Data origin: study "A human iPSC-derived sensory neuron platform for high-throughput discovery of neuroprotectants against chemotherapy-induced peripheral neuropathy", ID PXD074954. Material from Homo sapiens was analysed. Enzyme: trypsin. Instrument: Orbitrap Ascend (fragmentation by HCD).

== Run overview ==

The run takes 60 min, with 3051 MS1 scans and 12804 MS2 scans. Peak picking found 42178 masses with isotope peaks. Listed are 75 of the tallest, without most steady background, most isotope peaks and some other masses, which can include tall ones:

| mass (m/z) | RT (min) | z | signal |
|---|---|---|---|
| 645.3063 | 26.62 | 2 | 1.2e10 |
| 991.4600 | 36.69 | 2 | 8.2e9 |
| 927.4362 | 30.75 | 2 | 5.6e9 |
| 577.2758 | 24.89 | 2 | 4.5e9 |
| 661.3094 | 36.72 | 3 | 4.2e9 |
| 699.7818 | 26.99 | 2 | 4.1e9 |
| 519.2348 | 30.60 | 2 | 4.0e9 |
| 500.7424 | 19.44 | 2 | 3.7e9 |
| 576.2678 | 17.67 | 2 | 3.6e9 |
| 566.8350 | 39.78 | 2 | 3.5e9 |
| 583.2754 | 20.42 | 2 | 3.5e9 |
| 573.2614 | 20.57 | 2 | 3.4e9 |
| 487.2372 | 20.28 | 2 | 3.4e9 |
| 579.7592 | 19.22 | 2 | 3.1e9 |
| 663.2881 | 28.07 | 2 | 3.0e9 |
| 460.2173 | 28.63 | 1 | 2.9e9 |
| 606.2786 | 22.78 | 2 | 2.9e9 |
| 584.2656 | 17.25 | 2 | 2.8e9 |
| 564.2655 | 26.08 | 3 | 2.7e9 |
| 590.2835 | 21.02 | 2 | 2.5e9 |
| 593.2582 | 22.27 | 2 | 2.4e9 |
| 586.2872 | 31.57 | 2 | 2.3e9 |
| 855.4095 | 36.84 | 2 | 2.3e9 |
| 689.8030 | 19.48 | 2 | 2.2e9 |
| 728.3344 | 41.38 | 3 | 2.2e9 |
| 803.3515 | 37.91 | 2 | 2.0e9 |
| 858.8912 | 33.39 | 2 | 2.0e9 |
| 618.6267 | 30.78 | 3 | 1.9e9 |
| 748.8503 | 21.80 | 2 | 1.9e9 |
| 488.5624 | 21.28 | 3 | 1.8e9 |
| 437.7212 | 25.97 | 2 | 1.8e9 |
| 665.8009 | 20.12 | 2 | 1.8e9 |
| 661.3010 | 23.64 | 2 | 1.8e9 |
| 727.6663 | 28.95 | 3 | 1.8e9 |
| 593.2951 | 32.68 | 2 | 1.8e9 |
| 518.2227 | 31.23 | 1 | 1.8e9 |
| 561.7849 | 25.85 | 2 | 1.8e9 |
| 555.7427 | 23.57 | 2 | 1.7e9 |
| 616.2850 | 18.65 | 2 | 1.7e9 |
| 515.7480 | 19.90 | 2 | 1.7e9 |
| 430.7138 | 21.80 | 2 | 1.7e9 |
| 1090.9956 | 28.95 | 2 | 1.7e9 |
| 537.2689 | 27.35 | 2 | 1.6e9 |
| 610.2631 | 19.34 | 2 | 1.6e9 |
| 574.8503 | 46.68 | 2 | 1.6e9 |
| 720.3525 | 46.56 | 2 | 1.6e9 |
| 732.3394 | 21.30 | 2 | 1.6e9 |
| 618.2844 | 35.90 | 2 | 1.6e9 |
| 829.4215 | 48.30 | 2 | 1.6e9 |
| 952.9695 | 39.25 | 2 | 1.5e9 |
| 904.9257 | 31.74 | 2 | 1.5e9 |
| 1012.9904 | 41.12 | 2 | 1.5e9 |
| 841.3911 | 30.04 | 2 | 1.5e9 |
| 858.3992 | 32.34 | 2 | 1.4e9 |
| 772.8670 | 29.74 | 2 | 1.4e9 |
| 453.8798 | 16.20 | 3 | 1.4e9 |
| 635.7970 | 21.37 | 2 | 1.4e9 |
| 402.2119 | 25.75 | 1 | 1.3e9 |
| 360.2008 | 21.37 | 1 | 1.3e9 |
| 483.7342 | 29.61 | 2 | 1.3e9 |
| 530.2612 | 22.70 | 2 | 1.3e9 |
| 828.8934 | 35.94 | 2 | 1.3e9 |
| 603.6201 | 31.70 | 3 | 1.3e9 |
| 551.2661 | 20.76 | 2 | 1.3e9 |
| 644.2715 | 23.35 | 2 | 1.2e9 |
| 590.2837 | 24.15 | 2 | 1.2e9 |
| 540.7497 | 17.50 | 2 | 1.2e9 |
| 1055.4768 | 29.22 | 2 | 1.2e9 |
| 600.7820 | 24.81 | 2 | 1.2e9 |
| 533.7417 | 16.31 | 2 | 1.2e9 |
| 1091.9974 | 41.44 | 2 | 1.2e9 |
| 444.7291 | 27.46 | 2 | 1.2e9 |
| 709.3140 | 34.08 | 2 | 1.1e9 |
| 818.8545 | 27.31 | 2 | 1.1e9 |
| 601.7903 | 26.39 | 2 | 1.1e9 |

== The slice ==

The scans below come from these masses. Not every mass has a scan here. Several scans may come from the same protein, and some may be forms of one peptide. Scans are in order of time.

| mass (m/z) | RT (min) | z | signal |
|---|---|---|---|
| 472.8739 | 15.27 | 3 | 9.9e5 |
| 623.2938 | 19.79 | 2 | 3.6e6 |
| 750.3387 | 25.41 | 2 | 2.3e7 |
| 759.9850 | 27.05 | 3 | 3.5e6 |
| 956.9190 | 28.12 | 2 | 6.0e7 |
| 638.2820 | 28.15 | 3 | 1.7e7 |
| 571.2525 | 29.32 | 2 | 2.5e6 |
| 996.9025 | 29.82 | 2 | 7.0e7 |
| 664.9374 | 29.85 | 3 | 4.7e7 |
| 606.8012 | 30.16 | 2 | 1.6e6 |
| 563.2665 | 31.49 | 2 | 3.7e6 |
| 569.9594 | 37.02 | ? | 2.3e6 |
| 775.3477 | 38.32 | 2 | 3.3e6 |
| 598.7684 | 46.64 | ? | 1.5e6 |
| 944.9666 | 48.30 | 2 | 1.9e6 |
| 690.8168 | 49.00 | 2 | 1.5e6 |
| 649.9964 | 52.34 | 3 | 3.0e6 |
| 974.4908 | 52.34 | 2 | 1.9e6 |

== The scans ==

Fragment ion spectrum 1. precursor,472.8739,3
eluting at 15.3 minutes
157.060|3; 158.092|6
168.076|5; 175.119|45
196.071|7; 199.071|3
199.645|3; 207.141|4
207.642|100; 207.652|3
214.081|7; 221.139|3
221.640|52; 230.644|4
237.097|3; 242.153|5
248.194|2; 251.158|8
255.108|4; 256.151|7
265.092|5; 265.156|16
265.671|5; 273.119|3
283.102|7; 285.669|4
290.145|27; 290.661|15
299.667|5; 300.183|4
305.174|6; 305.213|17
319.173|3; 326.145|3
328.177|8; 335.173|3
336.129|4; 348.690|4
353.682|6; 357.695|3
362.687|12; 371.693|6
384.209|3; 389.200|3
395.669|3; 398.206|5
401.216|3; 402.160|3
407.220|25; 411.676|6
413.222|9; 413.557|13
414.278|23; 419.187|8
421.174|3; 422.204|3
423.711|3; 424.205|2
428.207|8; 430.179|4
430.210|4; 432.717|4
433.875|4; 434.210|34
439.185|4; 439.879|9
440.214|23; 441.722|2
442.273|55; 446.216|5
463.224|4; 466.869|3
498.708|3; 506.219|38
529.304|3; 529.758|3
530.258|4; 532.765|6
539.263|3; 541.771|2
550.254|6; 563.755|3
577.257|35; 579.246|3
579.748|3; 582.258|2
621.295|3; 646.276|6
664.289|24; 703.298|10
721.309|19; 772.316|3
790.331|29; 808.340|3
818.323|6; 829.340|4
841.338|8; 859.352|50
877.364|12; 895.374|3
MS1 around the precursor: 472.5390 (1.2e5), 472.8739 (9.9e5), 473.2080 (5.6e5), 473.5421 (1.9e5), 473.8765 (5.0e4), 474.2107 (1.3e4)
What each peak is:
y1 +R: 175.119
y2 +D: 290.145
y3 +E: 419.187
y4 +S: 506.219
y5 +A: 577.257
y6 +S: 664.289
y7 +G: 721.309
b1 +(tmtpro)-H: 442.273
b1^2: 221.640
b2 +S: 529.304
b2^2: 265.156
y1-NH3: 158.092
y2-NH3: 273.119
y3-NH3: 402.160
y6-H2O: 646.276
y7-H2O: 703.298
y8-H3PO4: 790.331
y8-H3PO4^2: 395.669
y9-H3PO4: 877.364
y9-H3PO4^2: 439.185
b2-H2O^2: 256.151
b3-H3PO4^2: 299.667
b4-H3PO4^2: 328.177
b5-H3PO4^2: 371.693
b5-H2O^2: 411.676
a1: 414.278
p-H3PO4^3: 440.214
p-H2O^3: 466.869
whole tag: 305.213
Possible sequences:
#1 (tmtpro)-HSS(ph)GSASEDR	0.98
From: Small G protein signaling modulator 2 (SGSM2, O43147)

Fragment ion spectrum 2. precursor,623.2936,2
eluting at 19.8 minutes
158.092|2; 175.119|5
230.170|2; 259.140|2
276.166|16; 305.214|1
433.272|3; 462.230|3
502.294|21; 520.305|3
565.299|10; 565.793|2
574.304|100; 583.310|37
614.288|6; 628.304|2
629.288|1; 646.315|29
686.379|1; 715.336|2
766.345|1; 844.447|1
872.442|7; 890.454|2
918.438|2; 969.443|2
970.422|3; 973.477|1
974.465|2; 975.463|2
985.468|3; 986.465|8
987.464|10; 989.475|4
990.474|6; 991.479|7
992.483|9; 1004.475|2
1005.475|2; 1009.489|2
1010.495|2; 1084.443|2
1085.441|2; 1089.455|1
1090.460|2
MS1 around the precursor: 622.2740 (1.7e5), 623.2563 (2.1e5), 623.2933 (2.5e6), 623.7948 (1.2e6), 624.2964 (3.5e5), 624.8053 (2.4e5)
What each peak is:
y1 +R: 175.119
y2 +T: 276.166
y4 +GE: 462.230
y6 +PS: 646.315
b1 +(tmtpro)-Q: 433.272
b6: 970.422
y1-NH3: 158.092
y2-NH3: 259.140
y6-H2O: 628.304
y6-NH3: 629.288
y7-H3PO4: 715.336
b2-H3PO4: 502.294
b4-H3PO4: 686.379
b4-H2O: 766.345
b6-H3PO4: 872.442
p-H3PO4^2: 574.304
p-H2O^2: 614.288
whole tag: 305.214
Possible sequences:
#1 (tmtpro)-QS(ph)PSGETR	0.99
From: Zinc finger protein 2 (ZNF2, Q9BSG1)

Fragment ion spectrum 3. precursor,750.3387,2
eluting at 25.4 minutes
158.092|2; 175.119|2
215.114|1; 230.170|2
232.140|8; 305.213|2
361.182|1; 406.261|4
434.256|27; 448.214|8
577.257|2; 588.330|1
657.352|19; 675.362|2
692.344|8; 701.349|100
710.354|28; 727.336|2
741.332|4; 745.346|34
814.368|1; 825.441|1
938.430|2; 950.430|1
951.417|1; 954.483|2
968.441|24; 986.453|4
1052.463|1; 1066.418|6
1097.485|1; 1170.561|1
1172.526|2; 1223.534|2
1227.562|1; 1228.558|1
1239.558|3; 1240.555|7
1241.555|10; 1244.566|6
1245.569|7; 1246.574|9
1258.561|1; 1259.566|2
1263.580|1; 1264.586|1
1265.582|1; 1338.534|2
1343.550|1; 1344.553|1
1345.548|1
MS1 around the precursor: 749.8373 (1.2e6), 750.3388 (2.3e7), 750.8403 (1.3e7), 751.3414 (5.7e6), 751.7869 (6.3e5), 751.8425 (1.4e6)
What each peak is:
y1 +R: 175.119
y2 +G: 232.140
y3 +E: 361.182
y4 +S: 448.214
y5 +E: 577.257
y7 +PA: 745.346
y10 +PGS(ph): 1066.418
b1 +(tmtpro)-E: 434.256
b3 +PG: 588.330
b7: 1052.463
y1-NH3: 158.092
y2-NH3: 215.114
y7-H2O: 727.336
y8-H3PO4: 814.368
y10-H3PO4: 968.441
b4-H3PO4: 657.352
b6-H3PO4: 825.441
b7-H3PO4: 954.483
b9-H3PO4: 1170.561
a1: 406.261
p-H3PO4^2: 701.349
p-H2O^2: 741.332
whole tag: 305.213
Possible sequences:
#1 (tmtpro)-EPGS(ph)PAESEGR	0.99
From: Signal peptide peptidase-like 2B (SPPL2B, Q8TCT7)

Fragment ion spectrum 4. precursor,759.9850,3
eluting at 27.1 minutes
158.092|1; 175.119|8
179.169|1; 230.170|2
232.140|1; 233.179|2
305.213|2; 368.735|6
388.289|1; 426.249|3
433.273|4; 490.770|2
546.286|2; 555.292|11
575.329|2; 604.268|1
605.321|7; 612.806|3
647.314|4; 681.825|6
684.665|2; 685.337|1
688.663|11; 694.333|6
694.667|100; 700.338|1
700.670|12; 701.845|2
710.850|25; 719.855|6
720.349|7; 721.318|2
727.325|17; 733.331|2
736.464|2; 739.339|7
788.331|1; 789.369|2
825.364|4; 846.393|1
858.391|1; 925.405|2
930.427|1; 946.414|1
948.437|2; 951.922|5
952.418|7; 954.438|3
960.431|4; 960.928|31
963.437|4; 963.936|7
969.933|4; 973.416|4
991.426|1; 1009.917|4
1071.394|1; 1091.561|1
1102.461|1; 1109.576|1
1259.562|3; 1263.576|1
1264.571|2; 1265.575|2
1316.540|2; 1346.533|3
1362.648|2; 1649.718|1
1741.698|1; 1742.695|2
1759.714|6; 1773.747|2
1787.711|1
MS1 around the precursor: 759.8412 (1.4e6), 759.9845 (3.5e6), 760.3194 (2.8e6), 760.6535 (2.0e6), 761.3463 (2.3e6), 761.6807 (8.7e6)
What each peak is:
y1 +R: 175.119
y3 +K(tmtpro)E: 736.464
y3^2: 368.735
y4^2 +D: 426.249
y5^2 +E: 490.770
y6 +E: 1109.576
y6^2: 555.292
y7^2 +D: 612.806
b1 +(tmtpro)-Q: 433.273
b3 +GD: 605.321
b4 +D: 720.349
y1-NH3: 158.092
y6-H2O: 1091.561
y6-H2O^2: 546.286
y8-H3PO4^2: 647.314
y10-H3PO4^2: 788.331
b5-H3PO4: 789.369
b7-H3PO4: 1071.394
p-H3PO4^3: 727.325
whole tag: 305.213
Possible sequences:
#1 (tmtpro)-QGDDS(ph)S(ph)DEEDK(tmtpro)ER	0.99
From: Syntaxin-4 (STX4, Q12846)

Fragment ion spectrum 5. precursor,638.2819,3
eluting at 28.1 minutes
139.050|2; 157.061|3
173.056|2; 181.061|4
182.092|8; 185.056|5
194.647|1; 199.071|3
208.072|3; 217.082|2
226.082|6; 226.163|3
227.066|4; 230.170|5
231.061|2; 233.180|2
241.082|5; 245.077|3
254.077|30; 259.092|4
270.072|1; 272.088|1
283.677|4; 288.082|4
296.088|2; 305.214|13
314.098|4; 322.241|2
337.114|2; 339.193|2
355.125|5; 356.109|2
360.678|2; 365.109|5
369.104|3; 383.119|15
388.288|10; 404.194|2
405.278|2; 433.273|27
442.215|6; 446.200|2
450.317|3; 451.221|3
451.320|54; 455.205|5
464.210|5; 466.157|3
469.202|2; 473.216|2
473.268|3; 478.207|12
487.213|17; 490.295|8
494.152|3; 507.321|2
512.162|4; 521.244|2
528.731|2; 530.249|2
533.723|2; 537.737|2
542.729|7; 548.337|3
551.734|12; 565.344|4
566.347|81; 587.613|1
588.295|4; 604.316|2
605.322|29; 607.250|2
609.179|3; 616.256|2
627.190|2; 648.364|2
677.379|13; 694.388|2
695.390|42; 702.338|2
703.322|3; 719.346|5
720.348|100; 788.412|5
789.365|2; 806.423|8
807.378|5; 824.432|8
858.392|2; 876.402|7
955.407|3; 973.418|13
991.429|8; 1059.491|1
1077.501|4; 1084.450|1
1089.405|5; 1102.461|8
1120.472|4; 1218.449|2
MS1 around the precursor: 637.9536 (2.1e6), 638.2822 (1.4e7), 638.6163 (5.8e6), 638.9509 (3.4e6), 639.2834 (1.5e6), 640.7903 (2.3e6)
Against scan 4, this peptide measures about 365.11 Da lighter. The peaks in common include that scan's b1, b3 and b4.
What each peak is:
y1 +K(tmtpro): 451.320
y1^2: 226.163
y2 +D: 566.347
y2^2: 283.677
y3 +E: 695.390
y4 +E: 824.432
b1 +(tmtpro)-Q: 433.273
b2 +G: 490.295
b3 +D: 605.322
b4 +D: 720.348
b5 +S: 807.378
b7 +S(ph)D: 1089.405
b8 +E: 1218.449
y2-H2O: 548.337
y3-H2O: 677.379
y3-H2O^2: 339.193
y4-H2O: 806.423
b2-NH3: 473.268
b3-NH3: 588.295
b4-H2O: 702.338
b4-NH3: 703.322
b5-H2O: 789.365
b6-H3PO4: 876.402
b7-H3PO4: 991.429
b8-H3PO4: 1120.472
a1: 405.278
int(GD): 173.056
int(DE-CO): 217.082
int(DE-H2O): 227.066
int(DD): 231.061
int(EE-H2O): 241.082
int(DE): 245.077
int(EE): 259.092
int(GDD): 288.082
whole tag: 305.214
Possible sequences:
#1 (tmtpro)-QGDDSS(ph)DEEDK(tmtpro)	0.95
From: Syntaxin-4 (STX4, Q12846)

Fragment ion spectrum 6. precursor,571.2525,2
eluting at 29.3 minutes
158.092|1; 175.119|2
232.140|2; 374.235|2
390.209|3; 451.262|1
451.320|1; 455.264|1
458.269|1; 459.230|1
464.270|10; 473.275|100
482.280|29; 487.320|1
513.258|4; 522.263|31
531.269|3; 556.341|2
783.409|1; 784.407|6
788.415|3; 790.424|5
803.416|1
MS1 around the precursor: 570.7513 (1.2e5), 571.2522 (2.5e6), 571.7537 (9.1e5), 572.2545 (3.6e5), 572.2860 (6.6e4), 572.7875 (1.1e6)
What each peak is:
y1 +R: 175.119
y2 +G: 232.140
y4 +GT: 390.209
y1-NH3: 158.092
y5-H3PO4: 459.230
b2-H3PO4: 487.320
p-H3PO4^2: 522.263
Possible sequences:
#1 (tmtpro)-S(ph)LS(ph)GTGR	0.99
From: Uncharacterized protein KIAA0930 (KIAA0930, Q6ICG6)

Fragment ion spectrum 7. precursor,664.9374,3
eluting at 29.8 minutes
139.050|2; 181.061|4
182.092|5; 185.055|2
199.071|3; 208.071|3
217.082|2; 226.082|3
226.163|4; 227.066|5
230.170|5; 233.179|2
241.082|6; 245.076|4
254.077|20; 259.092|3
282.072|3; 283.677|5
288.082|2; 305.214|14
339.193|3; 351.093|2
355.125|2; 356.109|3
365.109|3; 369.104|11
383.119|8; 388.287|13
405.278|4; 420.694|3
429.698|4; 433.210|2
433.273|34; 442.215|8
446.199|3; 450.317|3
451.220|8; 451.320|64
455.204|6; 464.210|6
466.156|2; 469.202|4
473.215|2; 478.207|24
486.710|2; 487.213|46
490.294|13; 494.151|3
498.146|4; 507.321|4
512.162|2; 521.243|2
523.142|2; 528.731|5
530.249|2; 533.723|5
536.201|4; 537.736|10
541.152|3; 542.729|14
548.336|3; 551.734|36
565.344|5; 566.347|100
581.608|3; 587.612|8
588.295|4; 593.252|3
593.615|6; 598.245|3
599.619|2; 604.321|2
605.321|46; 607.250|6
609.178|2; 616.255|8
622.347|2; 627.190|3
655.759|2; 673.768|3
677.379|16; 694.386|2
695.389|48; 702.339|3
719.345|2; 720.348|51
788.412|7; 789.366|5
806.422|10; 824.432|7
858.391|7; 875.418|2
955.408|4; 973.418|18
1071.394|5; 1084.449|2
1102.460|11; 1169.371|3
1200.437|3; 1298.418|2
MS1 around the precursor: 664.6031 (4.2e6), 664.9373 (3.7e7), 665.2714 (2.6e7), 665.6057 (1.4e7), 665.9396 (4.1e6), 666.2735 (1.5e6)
Relative to scan 5, this peptide measures about 79.97 Da heavier. Recurring here: that scan's b3, b4, y1, y1^2, y2, y2^2, y3 and y4. Moved by the same mass: that scan's b7 to 1169.371, b8 to 1298.418.
What each peak is:
y1 +K(tmtpro): 451.320
y1^2: 226.163
y2 +D: 566.347
y2^2: 283.677
y3 +E: 695.389
y4 +E: 824.432
b1 +(tmtpro)-Q: 433.273
b2 +G: 490.294
b3 +D: 605.321
b4 +D: 720.348
b7 +S(ph)S(ph)D: 1169.371
b8 +E: 1298.418
y2-H2O: 548.336
y3-H2O: 677.379
y3-H2O^2: 339.193
y4-H2O: 806.422
b3-NH3: 588.295
b4-H2O: 702.339
b5-H3PO4: 789.366
b7-H3PO4: 1071.394
b8-H3PO4: 1200.437
a1: 405.278
int(DE-CO): 217.082
int(DE-H2O): 227.066
int(EE-H2O): 241.082
int(DE): 245.076
int(EE): 259.092
int(GDD): 288.082
whole tag: 305.214
Possible sequences:
#1 (tmtpro)-QGDDS(ph)S(ph)DEEDK(tmtpro)	0.99
From: Syntaxin-4 (STX4, Q12846)

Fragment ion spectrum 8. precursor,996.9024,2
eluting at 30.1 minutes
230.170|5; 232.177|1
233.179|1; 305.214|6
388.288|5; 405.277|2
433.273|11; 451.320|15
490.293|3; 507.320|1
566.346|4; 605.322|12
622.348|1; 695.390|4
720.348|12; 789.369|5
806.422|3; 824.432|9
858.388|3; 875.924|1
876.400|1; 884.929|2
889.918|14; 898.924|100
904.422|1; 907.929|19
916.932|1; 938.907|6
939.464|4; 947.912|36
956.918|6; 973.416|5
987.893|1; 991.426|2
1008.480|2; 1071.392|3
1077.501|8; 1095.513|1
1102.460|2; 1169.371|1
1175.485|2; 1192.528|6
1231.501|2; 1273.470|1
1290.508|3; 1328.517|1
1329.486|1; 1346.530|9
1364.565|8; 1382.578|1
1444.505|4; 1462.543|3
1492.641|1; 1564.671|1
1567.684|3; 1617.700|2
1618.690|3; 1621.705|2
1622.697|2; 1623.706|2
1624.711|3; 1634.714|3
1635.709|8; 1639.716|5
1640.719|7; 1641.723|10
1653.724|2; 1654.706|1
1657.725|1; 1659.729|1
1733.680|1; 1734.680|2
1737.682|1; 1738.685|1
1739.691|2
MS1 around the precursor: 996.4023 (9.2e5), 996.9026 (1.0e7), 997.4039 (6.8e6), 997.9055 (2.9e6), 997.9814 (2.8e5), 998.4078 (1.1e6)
The same neutral mass as scan 7, at another charge and at about the same time. Shared peaks include scan 7's b2, b3, b4, b7, y1, y2, y3 and y4.
What each peak is:
y1 +K(tmtpro): 451.320
y2 +D: 566.346
y3 +E: 695.390
y4 +E: 824.432
y5 +D: 939.464
b1 +(tmtpro)-Q: 433.273
b2 +G: 490.293
b3 +D: 605.322
b4 +D: 720.348
b7 +S(ph)S(ph)D: 1169.371
y4-H2O: 806.422
y6-H3PO4: 1008.480
y7-H3PO4: 1175.485
y8-H3PO4: 1290.508
y10-H3PO4: 1462.543
b5-H3PO4: 789.369
b7-H3PO4: 1071.392
b9-H3PO4: 1329.486
b10-H3PO4: 1444.505
a1: 405.277
p-H3PO4^2: 947.912
p-H2O^2: 987.893
whole tag: 305.214
Possible sequences:
#1 (tmtpro)-QGDDS(ph)S(ph)DEEDK(tmtpro)	0.99
From: Syntaxin-4 (STX4, Q12846)

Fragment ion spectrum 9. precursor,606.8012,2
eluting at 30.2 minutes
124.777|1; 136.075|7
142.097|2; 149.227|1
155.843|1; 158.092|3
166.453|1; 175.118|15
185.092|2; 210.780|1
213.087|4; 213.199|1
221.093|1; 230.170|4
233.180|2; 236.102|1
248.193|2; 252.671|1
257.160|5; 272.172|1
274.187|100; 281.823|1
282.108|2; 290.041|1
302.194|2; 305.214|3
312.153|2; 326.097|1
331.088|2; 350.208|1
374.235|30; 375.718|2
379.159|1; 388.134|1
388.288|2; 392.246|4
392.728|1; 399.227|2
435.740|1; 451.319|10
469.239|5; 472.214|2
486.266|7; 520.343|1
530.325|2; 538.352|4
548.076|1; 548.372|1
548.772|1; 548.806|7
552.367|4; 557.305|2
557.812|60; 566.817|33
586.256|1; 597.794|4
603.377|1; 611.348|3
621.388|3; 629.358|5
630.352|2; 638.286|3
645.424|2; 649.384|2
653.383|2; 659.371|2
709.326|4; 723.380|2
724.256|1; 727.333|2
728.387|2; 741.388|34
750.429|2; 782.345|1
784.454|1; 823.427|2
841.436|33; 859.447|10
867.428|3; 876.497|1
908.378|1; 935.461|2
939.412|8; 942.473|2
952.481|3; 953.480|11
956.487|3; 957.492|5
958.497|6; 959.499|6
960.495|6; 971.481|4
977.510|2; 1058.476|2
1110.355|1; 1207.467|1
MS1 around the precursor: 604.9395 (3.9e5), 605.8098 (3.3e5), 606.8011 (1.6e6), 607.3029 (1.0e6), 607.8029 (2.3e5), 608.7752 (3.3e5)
What each peak is:
y1 +R: 175.118
y2 +V: 274.187
y4 +PD: 486.266
y5 +A: 557.305
y7 +PS: 741.388
b1 +(tmtpro)-S(ph): 472.214
b4 +PSA: 727.333
b6 +PD: 939.412
y1-NH3: 158.092
y2-NH3: 257.160
y4-NH3: 469.239
y7-H2O: 723.380
b3-H2O: 638.286
b4-H3PO4: 629.358
b4-H2O: 709.326
b6-H3PO4: 841.436
p-H3PO4^2: 557.812
p-H2O^2: 597.794
int(PS): 185.092
int(PD): 213.087
int(PDV): 312.153
whole tag: 305.214
Possible sequences:
#1 (tmtpro)-S(ph)PSAPDVR	0.99
From: StAR-related lipid transfer protein 9 (STARD9, Q9P2P6)

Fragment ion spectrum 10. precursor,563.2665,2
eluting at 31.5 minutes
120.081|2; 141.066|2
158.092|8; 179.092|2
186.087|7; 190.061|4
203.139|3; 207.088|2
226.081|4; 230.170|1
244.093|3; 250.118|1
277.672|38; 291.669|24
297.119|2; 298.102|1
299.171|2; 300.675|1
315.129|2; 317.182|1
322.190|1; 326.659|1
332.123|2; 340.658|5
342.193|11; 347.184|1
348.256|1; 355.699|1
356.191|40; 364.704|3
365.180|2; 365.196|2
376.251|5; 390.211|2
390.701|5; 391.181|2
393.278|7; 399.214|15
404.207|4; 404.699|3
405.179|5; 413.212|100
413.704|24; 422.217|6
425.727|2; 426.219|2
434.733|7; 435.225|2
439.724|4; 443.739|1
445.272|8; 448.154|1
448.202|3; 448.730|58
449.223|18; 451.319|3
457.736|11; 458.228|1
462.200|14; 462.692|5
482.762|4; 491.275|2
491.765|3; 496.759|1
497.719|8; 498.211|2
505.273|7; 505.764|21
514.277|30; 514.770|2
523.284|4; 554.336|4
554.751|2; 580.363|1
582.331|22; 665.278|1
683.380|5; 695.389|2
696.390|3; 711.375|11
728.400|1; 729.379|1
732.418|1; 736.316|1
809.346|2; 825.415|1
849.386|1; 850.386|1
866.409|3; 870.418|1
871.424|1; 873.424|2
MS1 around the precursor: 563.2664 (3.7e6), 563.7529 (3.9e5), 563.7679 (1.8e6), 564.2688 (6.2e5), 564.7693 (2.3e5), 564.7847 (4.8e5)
What each peak is:
y2 +AI: 203.139
y3 +N: 317.182
b1 +(tmtpro)-A: 376.251
b4 +S(ph)HE: 809.346
b4^2: 405.179
b5^2 +N: 462.200
b6^2 +A: 497.719
y3-H2O: 299.171
y6-H3PO4^2: 326.659
b2-H3PO4: 445.272
b3-H3PO4: 582.331
b4-H3PO4: 711.375
b4-H3PO4^2: 356.191
b5-H3PO4: 825.415
b5-H3PO4^2: 413.212
b6-H3PO4^2: 448.730
a1: 348.256
p-H3PO4^2: 514.277
p-NH3^2: 554.751
int(NA-CO): 158.092
int(NA): 186.087
int(EN-H2O): 226.081
int(EN): 244.093
int(ENA-H2O): 297.119
int(ENA): 315.129
Possible sequences:
#1 (tmtpro)-AS(ph)HENAI	0.99
From: Metal transporter CNNM4 (CNNM4, Q6P4Q7)

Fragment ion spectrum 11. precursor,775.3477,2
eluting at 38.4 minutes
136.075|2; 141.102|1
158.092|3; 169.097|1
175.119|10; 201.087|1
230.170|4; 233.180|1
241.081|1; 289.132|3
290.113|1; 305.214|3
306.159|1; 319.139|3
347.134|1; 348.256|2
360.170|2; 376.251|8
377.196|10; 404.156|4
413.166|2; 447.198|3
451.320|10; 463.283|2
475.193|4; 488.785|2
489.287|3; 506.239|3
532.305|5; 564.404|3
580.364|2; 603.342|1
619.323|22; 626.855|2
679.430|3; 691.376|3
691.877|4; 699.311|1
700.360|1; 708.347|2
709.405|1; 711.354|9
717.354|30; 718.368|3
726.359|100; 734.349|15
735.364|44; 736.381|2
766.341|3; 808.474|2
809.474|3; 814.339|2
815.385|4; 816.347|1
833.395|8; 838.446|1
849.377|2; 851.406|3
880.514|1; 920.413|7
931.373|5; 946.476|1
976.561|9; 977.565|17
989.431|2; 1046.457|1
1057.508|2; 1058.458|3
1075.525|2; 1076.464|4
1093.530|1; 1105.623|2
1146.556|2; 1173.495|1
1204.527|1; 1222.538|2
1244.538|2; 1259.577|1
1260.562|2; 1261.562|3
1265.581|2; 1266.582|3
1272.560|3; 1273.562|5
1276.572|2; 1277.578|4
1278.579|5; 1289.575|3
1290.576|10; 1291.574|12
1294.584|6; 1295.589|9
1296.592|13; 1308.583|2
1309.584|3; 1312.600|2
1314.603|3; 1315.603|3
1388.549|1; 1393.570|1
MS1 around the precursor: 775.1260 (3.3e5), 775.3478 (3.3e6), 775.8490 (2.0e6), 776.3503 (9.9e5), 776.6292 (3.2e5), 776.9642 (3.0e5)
What each peak is:
y1 +R: 175.119
y2 +M: 306.159
y3 +A: 377.196
y4 +E: 506.239
y5 +I: 619.323
y6 +D: 734.349
y7 +D: 849.377
y8 +A: 920.413
b1 +(tmtpro)-A: 376.251
b2 +S: 463.283
b5 +S(ph)AD: 816.347
b6 +D: 931.373
b8 +IE: 1173.495
b9 +A: 1244.538
y1-NH3: 158.092
y2-NH3: 289.132
y3-NH3: 360.170
y9-H3PO4: 989.431
y10-H3PO4: 1076.464
b3-H3PO4: 532.305
b4-H3PO4: 603.342
b5-H3PO4: 718.368
b6-H3PO4: 833.395
b7-H3PO4: 946.476
b8-H3PO4: 1075.525
b9-H3PO4: 1146.556
a1: 348.256
p-H3PO4^2: 726.359
p-H2O^2: 766.341
int(EA): 201.087
whole tag: 305.214
Possible sequences:
#1 (tmtpro)-ASS(ph)ADDIEAMR	0.99
From: Voltage-gated inwardly rectifying potassium channel KCNH2 (KCNH2, Q12809)

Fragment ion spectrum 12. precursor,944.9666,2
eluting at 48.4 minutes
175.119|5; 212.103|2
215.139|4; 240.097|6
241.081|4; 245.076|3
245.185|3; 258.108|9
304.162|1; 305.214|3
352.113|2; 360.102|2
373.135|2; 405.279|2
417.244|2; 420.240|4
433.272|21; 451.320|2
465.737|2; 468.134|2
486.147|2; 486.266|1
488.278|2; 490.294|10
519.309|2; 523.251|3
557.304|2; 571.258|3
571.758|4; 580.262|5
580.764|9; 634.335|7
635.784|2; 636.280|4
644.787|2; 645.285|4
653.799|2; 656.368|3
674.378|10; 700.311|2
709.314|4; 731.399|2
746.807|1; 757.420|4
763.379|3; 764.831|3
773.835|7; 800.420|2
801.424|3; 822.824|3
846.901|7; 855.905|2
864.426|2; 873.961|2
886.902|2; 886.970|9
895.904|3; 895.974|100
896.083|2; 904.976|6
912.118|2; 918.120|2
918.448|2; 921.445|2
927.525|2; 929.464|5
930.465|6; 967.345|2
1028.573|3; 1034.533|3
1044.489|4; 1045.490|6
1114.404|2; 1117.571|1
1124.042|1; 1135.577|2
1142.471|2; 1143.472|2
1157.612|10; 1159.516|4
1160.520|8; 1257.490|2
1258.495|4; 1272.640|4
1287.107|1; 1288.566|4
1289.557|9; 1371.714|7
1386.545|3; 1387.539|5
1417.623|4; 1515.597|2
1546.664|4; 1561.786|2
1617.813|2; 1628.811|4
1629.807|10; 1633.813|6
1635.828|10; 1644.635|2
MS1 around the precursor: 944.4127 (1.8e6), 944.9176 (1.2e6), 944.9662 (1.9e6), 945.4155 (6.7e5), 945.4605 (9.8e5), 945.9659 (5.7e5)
What each peak is:
y1 +R: 175.119
y2 +E: 304.162
y3 +L: 417.244
b1 +(tmtpro)-D: 420.240
b2 +V: 519.309
b3 +D: 634.335
b4 +E: 763.379
b5 +T: 864.426
b6 +G: 921.445
b7 +I: 1034.533
b8 +T: 1135.577
y4-H3PO4: 486.266
y5-H3PO4: 557.304
y6-H3PO4: 656.368
y7-H3PO4: 757.420
y9-H3PO4: 927.525
y10-H3PO4: 1028.573
y11-H3PO4: 1157.612
y12-H3PO4: 1272.640
y13-H3PO4: 1371.714
b8-H2O: 1117.571
p-H3PO4^2: 895.974
whole tag: 305.214
Possible sequences:
#1 (tmtpro)-DVDETGITVAS(ph)LER	0.98
From: Zinc finger CCCH domain-containing protein 15 (ZC3H15, Q8WU90)

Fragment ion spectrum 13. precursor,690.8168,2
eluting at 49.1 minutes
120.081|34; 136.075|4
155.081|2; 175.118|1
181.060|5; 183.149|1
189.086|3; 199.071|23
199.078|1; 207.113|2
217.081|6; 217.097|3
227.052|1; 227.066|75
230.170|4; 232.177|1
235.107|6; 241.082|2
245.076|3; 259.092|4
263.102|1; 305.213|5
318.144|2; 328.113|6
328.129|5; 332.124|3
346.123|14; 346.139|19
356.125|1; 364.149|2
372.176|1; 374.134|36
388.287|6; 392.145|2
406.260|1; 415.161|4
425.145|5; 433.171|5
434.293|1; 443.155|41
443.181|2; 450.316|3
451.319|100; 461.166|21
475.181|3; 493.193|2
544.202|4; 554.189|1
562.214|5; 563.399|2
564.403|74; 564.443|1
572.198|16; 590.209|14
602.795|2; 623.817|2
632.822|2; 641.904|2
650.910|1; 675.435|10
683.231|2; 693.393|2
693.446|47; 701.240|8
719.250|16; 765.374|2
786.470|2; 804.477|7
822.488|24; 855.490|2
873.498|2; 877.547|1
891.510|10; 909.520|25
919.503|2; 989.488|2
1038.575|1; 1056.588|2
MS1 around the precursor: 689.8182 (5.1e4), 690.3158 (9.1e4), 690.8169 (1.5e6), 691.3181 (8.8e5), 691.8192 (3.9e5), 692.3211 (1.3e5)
What each peak is:
y1 +K(tmtpro): 451.319
y2 +L: 564.403
y3 +E: 693.446
y4 +E: 822.488
y5 +S: 909.520
y6 +F: 1056.588
y1-NH3: 434.293
y3-H2O: 675.435
y4-H2O: 804.477
y5-H2O: 891.510
y6-H2O: 1038.575
b2-H3PO4: 227.066
b3-H3PO4: 374.134
b4-H3PO4: 461.166
b5-H3PO4: 590.209
b6-H3PO4: 719.250
int(SE-CO): 189.086
int(SE-H2O): 199.071
int(FS-CO): 207.113
int(SE): 217.081
int(FS-H2O): 217.097
int(FS): 235.107
int(EE-H2O): 241.082
int(EE): 259.092
int(DF): 263.102
int(SEE-H2O): 328.113
int(SEE): 346.123
int(FSE-H2O): 346.139
int(FSE): 364.149
int(EEL): 372.176
int(FSEE): 493.193
F immonium: 120.081
whole tag: 305.213
Possible sequences:
#1 (ac)-S(ph)DFSEELK(tmtpro)	0.90
#2 (ac)-SDFS(ph)EELK(tmtpro)	0.10
The peaks do not settle the modification site.
From: TATA box-binding protein-associated factor RNA polymerase I subunit A (TAF1A, Q15573)

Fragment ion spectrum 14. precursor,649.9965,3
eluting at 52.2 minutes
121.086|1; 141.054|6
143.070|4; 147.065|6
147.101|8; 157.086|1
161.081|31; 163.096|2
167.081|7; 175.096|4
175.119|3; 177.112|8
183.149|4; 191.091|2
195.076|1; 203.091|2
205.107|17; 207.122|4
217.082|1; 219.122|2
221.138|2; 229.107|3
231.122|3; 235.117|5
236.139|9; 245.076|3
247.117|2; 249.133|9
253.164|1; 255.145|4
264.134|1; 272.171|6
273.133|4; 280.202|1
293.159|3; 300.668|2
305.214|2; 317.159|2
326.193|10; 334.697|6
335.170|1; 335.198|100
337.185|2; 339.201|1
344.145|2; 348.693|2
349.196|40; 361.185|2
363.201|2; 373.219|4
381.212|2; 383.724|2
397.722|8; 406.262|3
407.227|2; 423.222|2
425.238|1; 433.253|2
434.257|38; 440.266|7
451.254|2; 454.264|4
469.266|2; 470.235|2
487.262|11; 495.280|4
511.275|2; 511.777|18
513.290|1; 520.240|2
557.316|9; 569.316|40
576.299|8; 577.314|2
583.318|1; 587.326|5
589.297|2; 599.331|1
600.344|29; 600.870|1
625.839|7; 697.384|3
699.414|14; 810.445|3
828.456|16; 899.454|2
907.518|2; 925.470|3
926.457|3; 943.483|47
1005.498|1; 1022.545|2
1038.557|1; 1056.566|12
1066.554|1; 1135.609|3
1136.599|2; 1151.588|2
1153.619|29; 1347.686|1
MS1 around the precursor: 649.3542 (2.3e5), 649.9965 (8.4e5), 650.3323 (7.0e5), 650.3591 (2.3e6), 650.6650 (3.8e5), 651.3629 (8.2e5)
What each peak is:
y1 +R: 175.119
y2 +P: 272.171
y3 +T: 373.219
y4 +N: 487.262
y5 +I: 600.344
y6 +V: 699.414
y7 +E: 828.456
y8 +D: 943.483
y9 +I: 1056.566
y10 +P: 1153.619
y10^2: 577.314
y11^2 +P: 625.839
b1 +(tmtpro)-E: 434.257
b6: 1005.498
y2-NH3: 255.145
y4-NH3: 470.235
y5-NH3: 583.318
y7-H2O: 810.445
y8-H2O: 925.470
y8-NH3: 926.457
y9-H2O: 1038.557
y10-H2O: 1135.609
y10-NH3: 1136.599
b4-H3PO4: 697.384
b6-H3PO4: 907.518
b7-H3PO4: 1022.545
b8-H3PO4: 1151.588
a1: 406.262
int(DEV): 344.145
int(PPID): 423.222
whole tag: 305.214
Possible sequences:
#1 (tmtpro)-EPS(ph)PPIDEVINTPR	0.99
From: Importin subunit alpha-7 (KPNA6, O60684)

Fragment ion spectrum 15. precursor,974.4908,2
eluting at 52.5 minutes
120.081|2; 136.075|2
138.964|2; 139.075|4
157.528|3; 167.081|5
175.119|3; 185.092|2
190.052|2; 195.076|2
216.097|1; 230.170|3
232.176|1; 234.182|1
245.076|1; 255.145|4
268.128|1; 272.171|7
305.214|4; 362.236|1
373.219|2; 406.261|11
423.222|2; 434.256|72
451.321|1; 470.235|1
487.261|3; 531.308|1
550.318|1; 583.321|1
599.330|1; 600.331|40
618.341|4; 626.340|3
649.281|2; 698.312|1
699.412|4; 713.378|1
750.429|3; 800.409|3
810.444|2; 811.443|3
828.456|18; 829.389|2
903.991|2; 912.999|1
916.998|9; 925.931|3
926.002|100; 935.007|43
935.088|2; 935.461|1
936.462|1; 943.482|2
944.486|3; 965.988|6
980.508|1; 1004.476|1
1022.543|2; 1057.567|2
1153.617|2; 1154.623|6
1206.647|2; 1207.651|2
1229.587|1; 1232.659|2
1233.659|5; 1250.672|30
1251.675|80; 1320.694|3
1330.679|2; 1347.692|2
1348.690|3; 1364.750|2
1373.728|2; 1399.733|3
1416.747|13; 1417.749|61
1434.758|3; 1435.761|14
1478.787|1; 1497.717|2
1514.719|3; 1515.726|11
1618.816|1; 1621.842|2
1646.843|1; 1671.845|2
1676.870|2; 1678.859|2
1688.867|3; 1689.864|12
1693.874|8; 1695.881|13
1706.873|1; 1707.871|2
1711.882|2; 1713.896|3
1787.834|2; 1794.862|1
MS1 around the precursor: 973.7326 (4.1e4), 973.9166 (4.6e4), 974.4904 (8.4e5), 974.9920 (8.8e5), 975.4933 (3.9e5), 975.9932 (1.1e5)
The same neutral mass as scan 14, in a different charge state and at about the same time. Recurring here: scan 14's y1, y2, y3, y4, y6, y7, y8 and y10.
What each peak is:
y1 +R: 175.119
y2 +P: 272.171
y3 +T: 373.219
y4 +N: 487.261
y6 +VI: 699.412
y7 +E: 828.456
y8 +D: 943.482
y10 +PI: 1153.617
y11 +P: 1250.672
y13 +PS(ph): 1514.719
b1 +(tmtpro)-E: 434.256
b2 +P: 531.308
b3 +S(ph): 698.312
y2-NH3: 255.145
y4-NH3: 470.235
y5-NH3: 583.321
y7-H2O: 810.444
y11-H2O: 1232.659
y13-H3PO4: 1416.747
b3-H3PO4: 600.331
b7-H3PO4: 1022.543
a1: 406.261
int(PPID): 423.222
whole tag: 305.214
Possible sequences:
#1 (tmtpro)-EPS(ph)PPIDEVINTPR	0.99
From: Importin subunit alpha-7 (KPNA6, O60684)

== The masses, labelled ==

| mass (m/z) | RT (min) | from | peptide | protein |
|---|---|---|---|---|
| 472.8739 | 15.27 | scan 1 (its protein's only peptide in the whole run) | (tmtpro)-HSS(ph)GSASEDR | SGSM2 (rests on one peptide) |
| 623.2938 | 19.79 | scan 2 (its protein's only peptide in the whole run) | (tmtpro)-QS(ph)PSGETR | ZNF2 (rests on one peptide) |
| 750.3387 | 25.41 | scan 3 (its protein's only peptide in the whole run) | (tmtpro)-EPGS(ph)PAESEGR | SPPL2B (rests on one peptide) |
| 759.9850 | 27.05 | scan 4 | (tmtpro)-QGDDS(ph)S(ph)DEEDK(tmtpro)ER | STX4 |
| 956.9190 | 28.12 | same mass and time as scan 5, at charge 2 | (tmtpro)-QGDDSS(ph)DEEDK(tmtpro) | STX4 |
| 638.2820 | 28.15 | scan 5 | (tmtpro)-QGDDSS(ph)DEEDK(tmtpro) | STX4 |
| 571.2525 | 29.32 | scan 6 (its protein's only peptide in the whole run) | (tmtpro)-S(ph)LS(ph)GTGR | KIAA0930 (rests on one peptide) |
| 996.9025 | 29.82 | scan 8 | (tmtpro)-QGDDS(ph)S(ph)DEEDK(tmtpro) | STX4 |
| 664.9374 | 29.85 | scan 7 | (tmtpro)-QGDDS(ph)S(ph)DEEDK(tmtpro) | STX4 |
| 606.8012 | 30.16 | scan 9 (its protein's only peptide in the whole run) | (tmtpro)-S(ph)PSAPDVR | STARD9 (rests on one peptide) |
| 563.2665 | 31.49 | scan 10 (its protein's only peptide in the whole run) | (tmtpro)-AS(ph)HENAI | CNNM4 (rests on one peptide) |
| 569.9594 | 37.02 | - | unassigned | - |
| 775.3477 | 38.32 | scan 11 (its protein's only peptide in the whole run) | (tmtpro)-ASS(ph)ADDIEAMR | KCNH2 (rests on one peptide) |
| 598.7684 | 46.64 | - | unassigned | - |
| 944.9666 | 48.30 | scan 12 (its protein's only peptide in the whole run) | (tmtpro)-DVDETGITVAS(ph)LER | ZC3H15 (rests on one peptide) |
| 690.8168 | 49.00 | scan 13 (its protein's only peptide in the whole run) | (ac)-S(ph)DFSEELK(tmtpro) (site uncertain) | TAF1A (rests on one peptide) |
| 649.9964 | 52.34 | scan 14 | (tmtpro)-EPS(ph)PPIDEVINTPR | KPNA6 |
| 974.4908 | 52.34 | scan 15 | (tmtpro)-EPS(ph)PPIDEVINTPR | KPNA6 |

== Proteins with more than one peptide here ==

- Scans 4, 5, 7 and 8: 2 peptides of Syntaxin-4 (STX4, Q12846). These scans cover residues 10-22 of its 297 residues.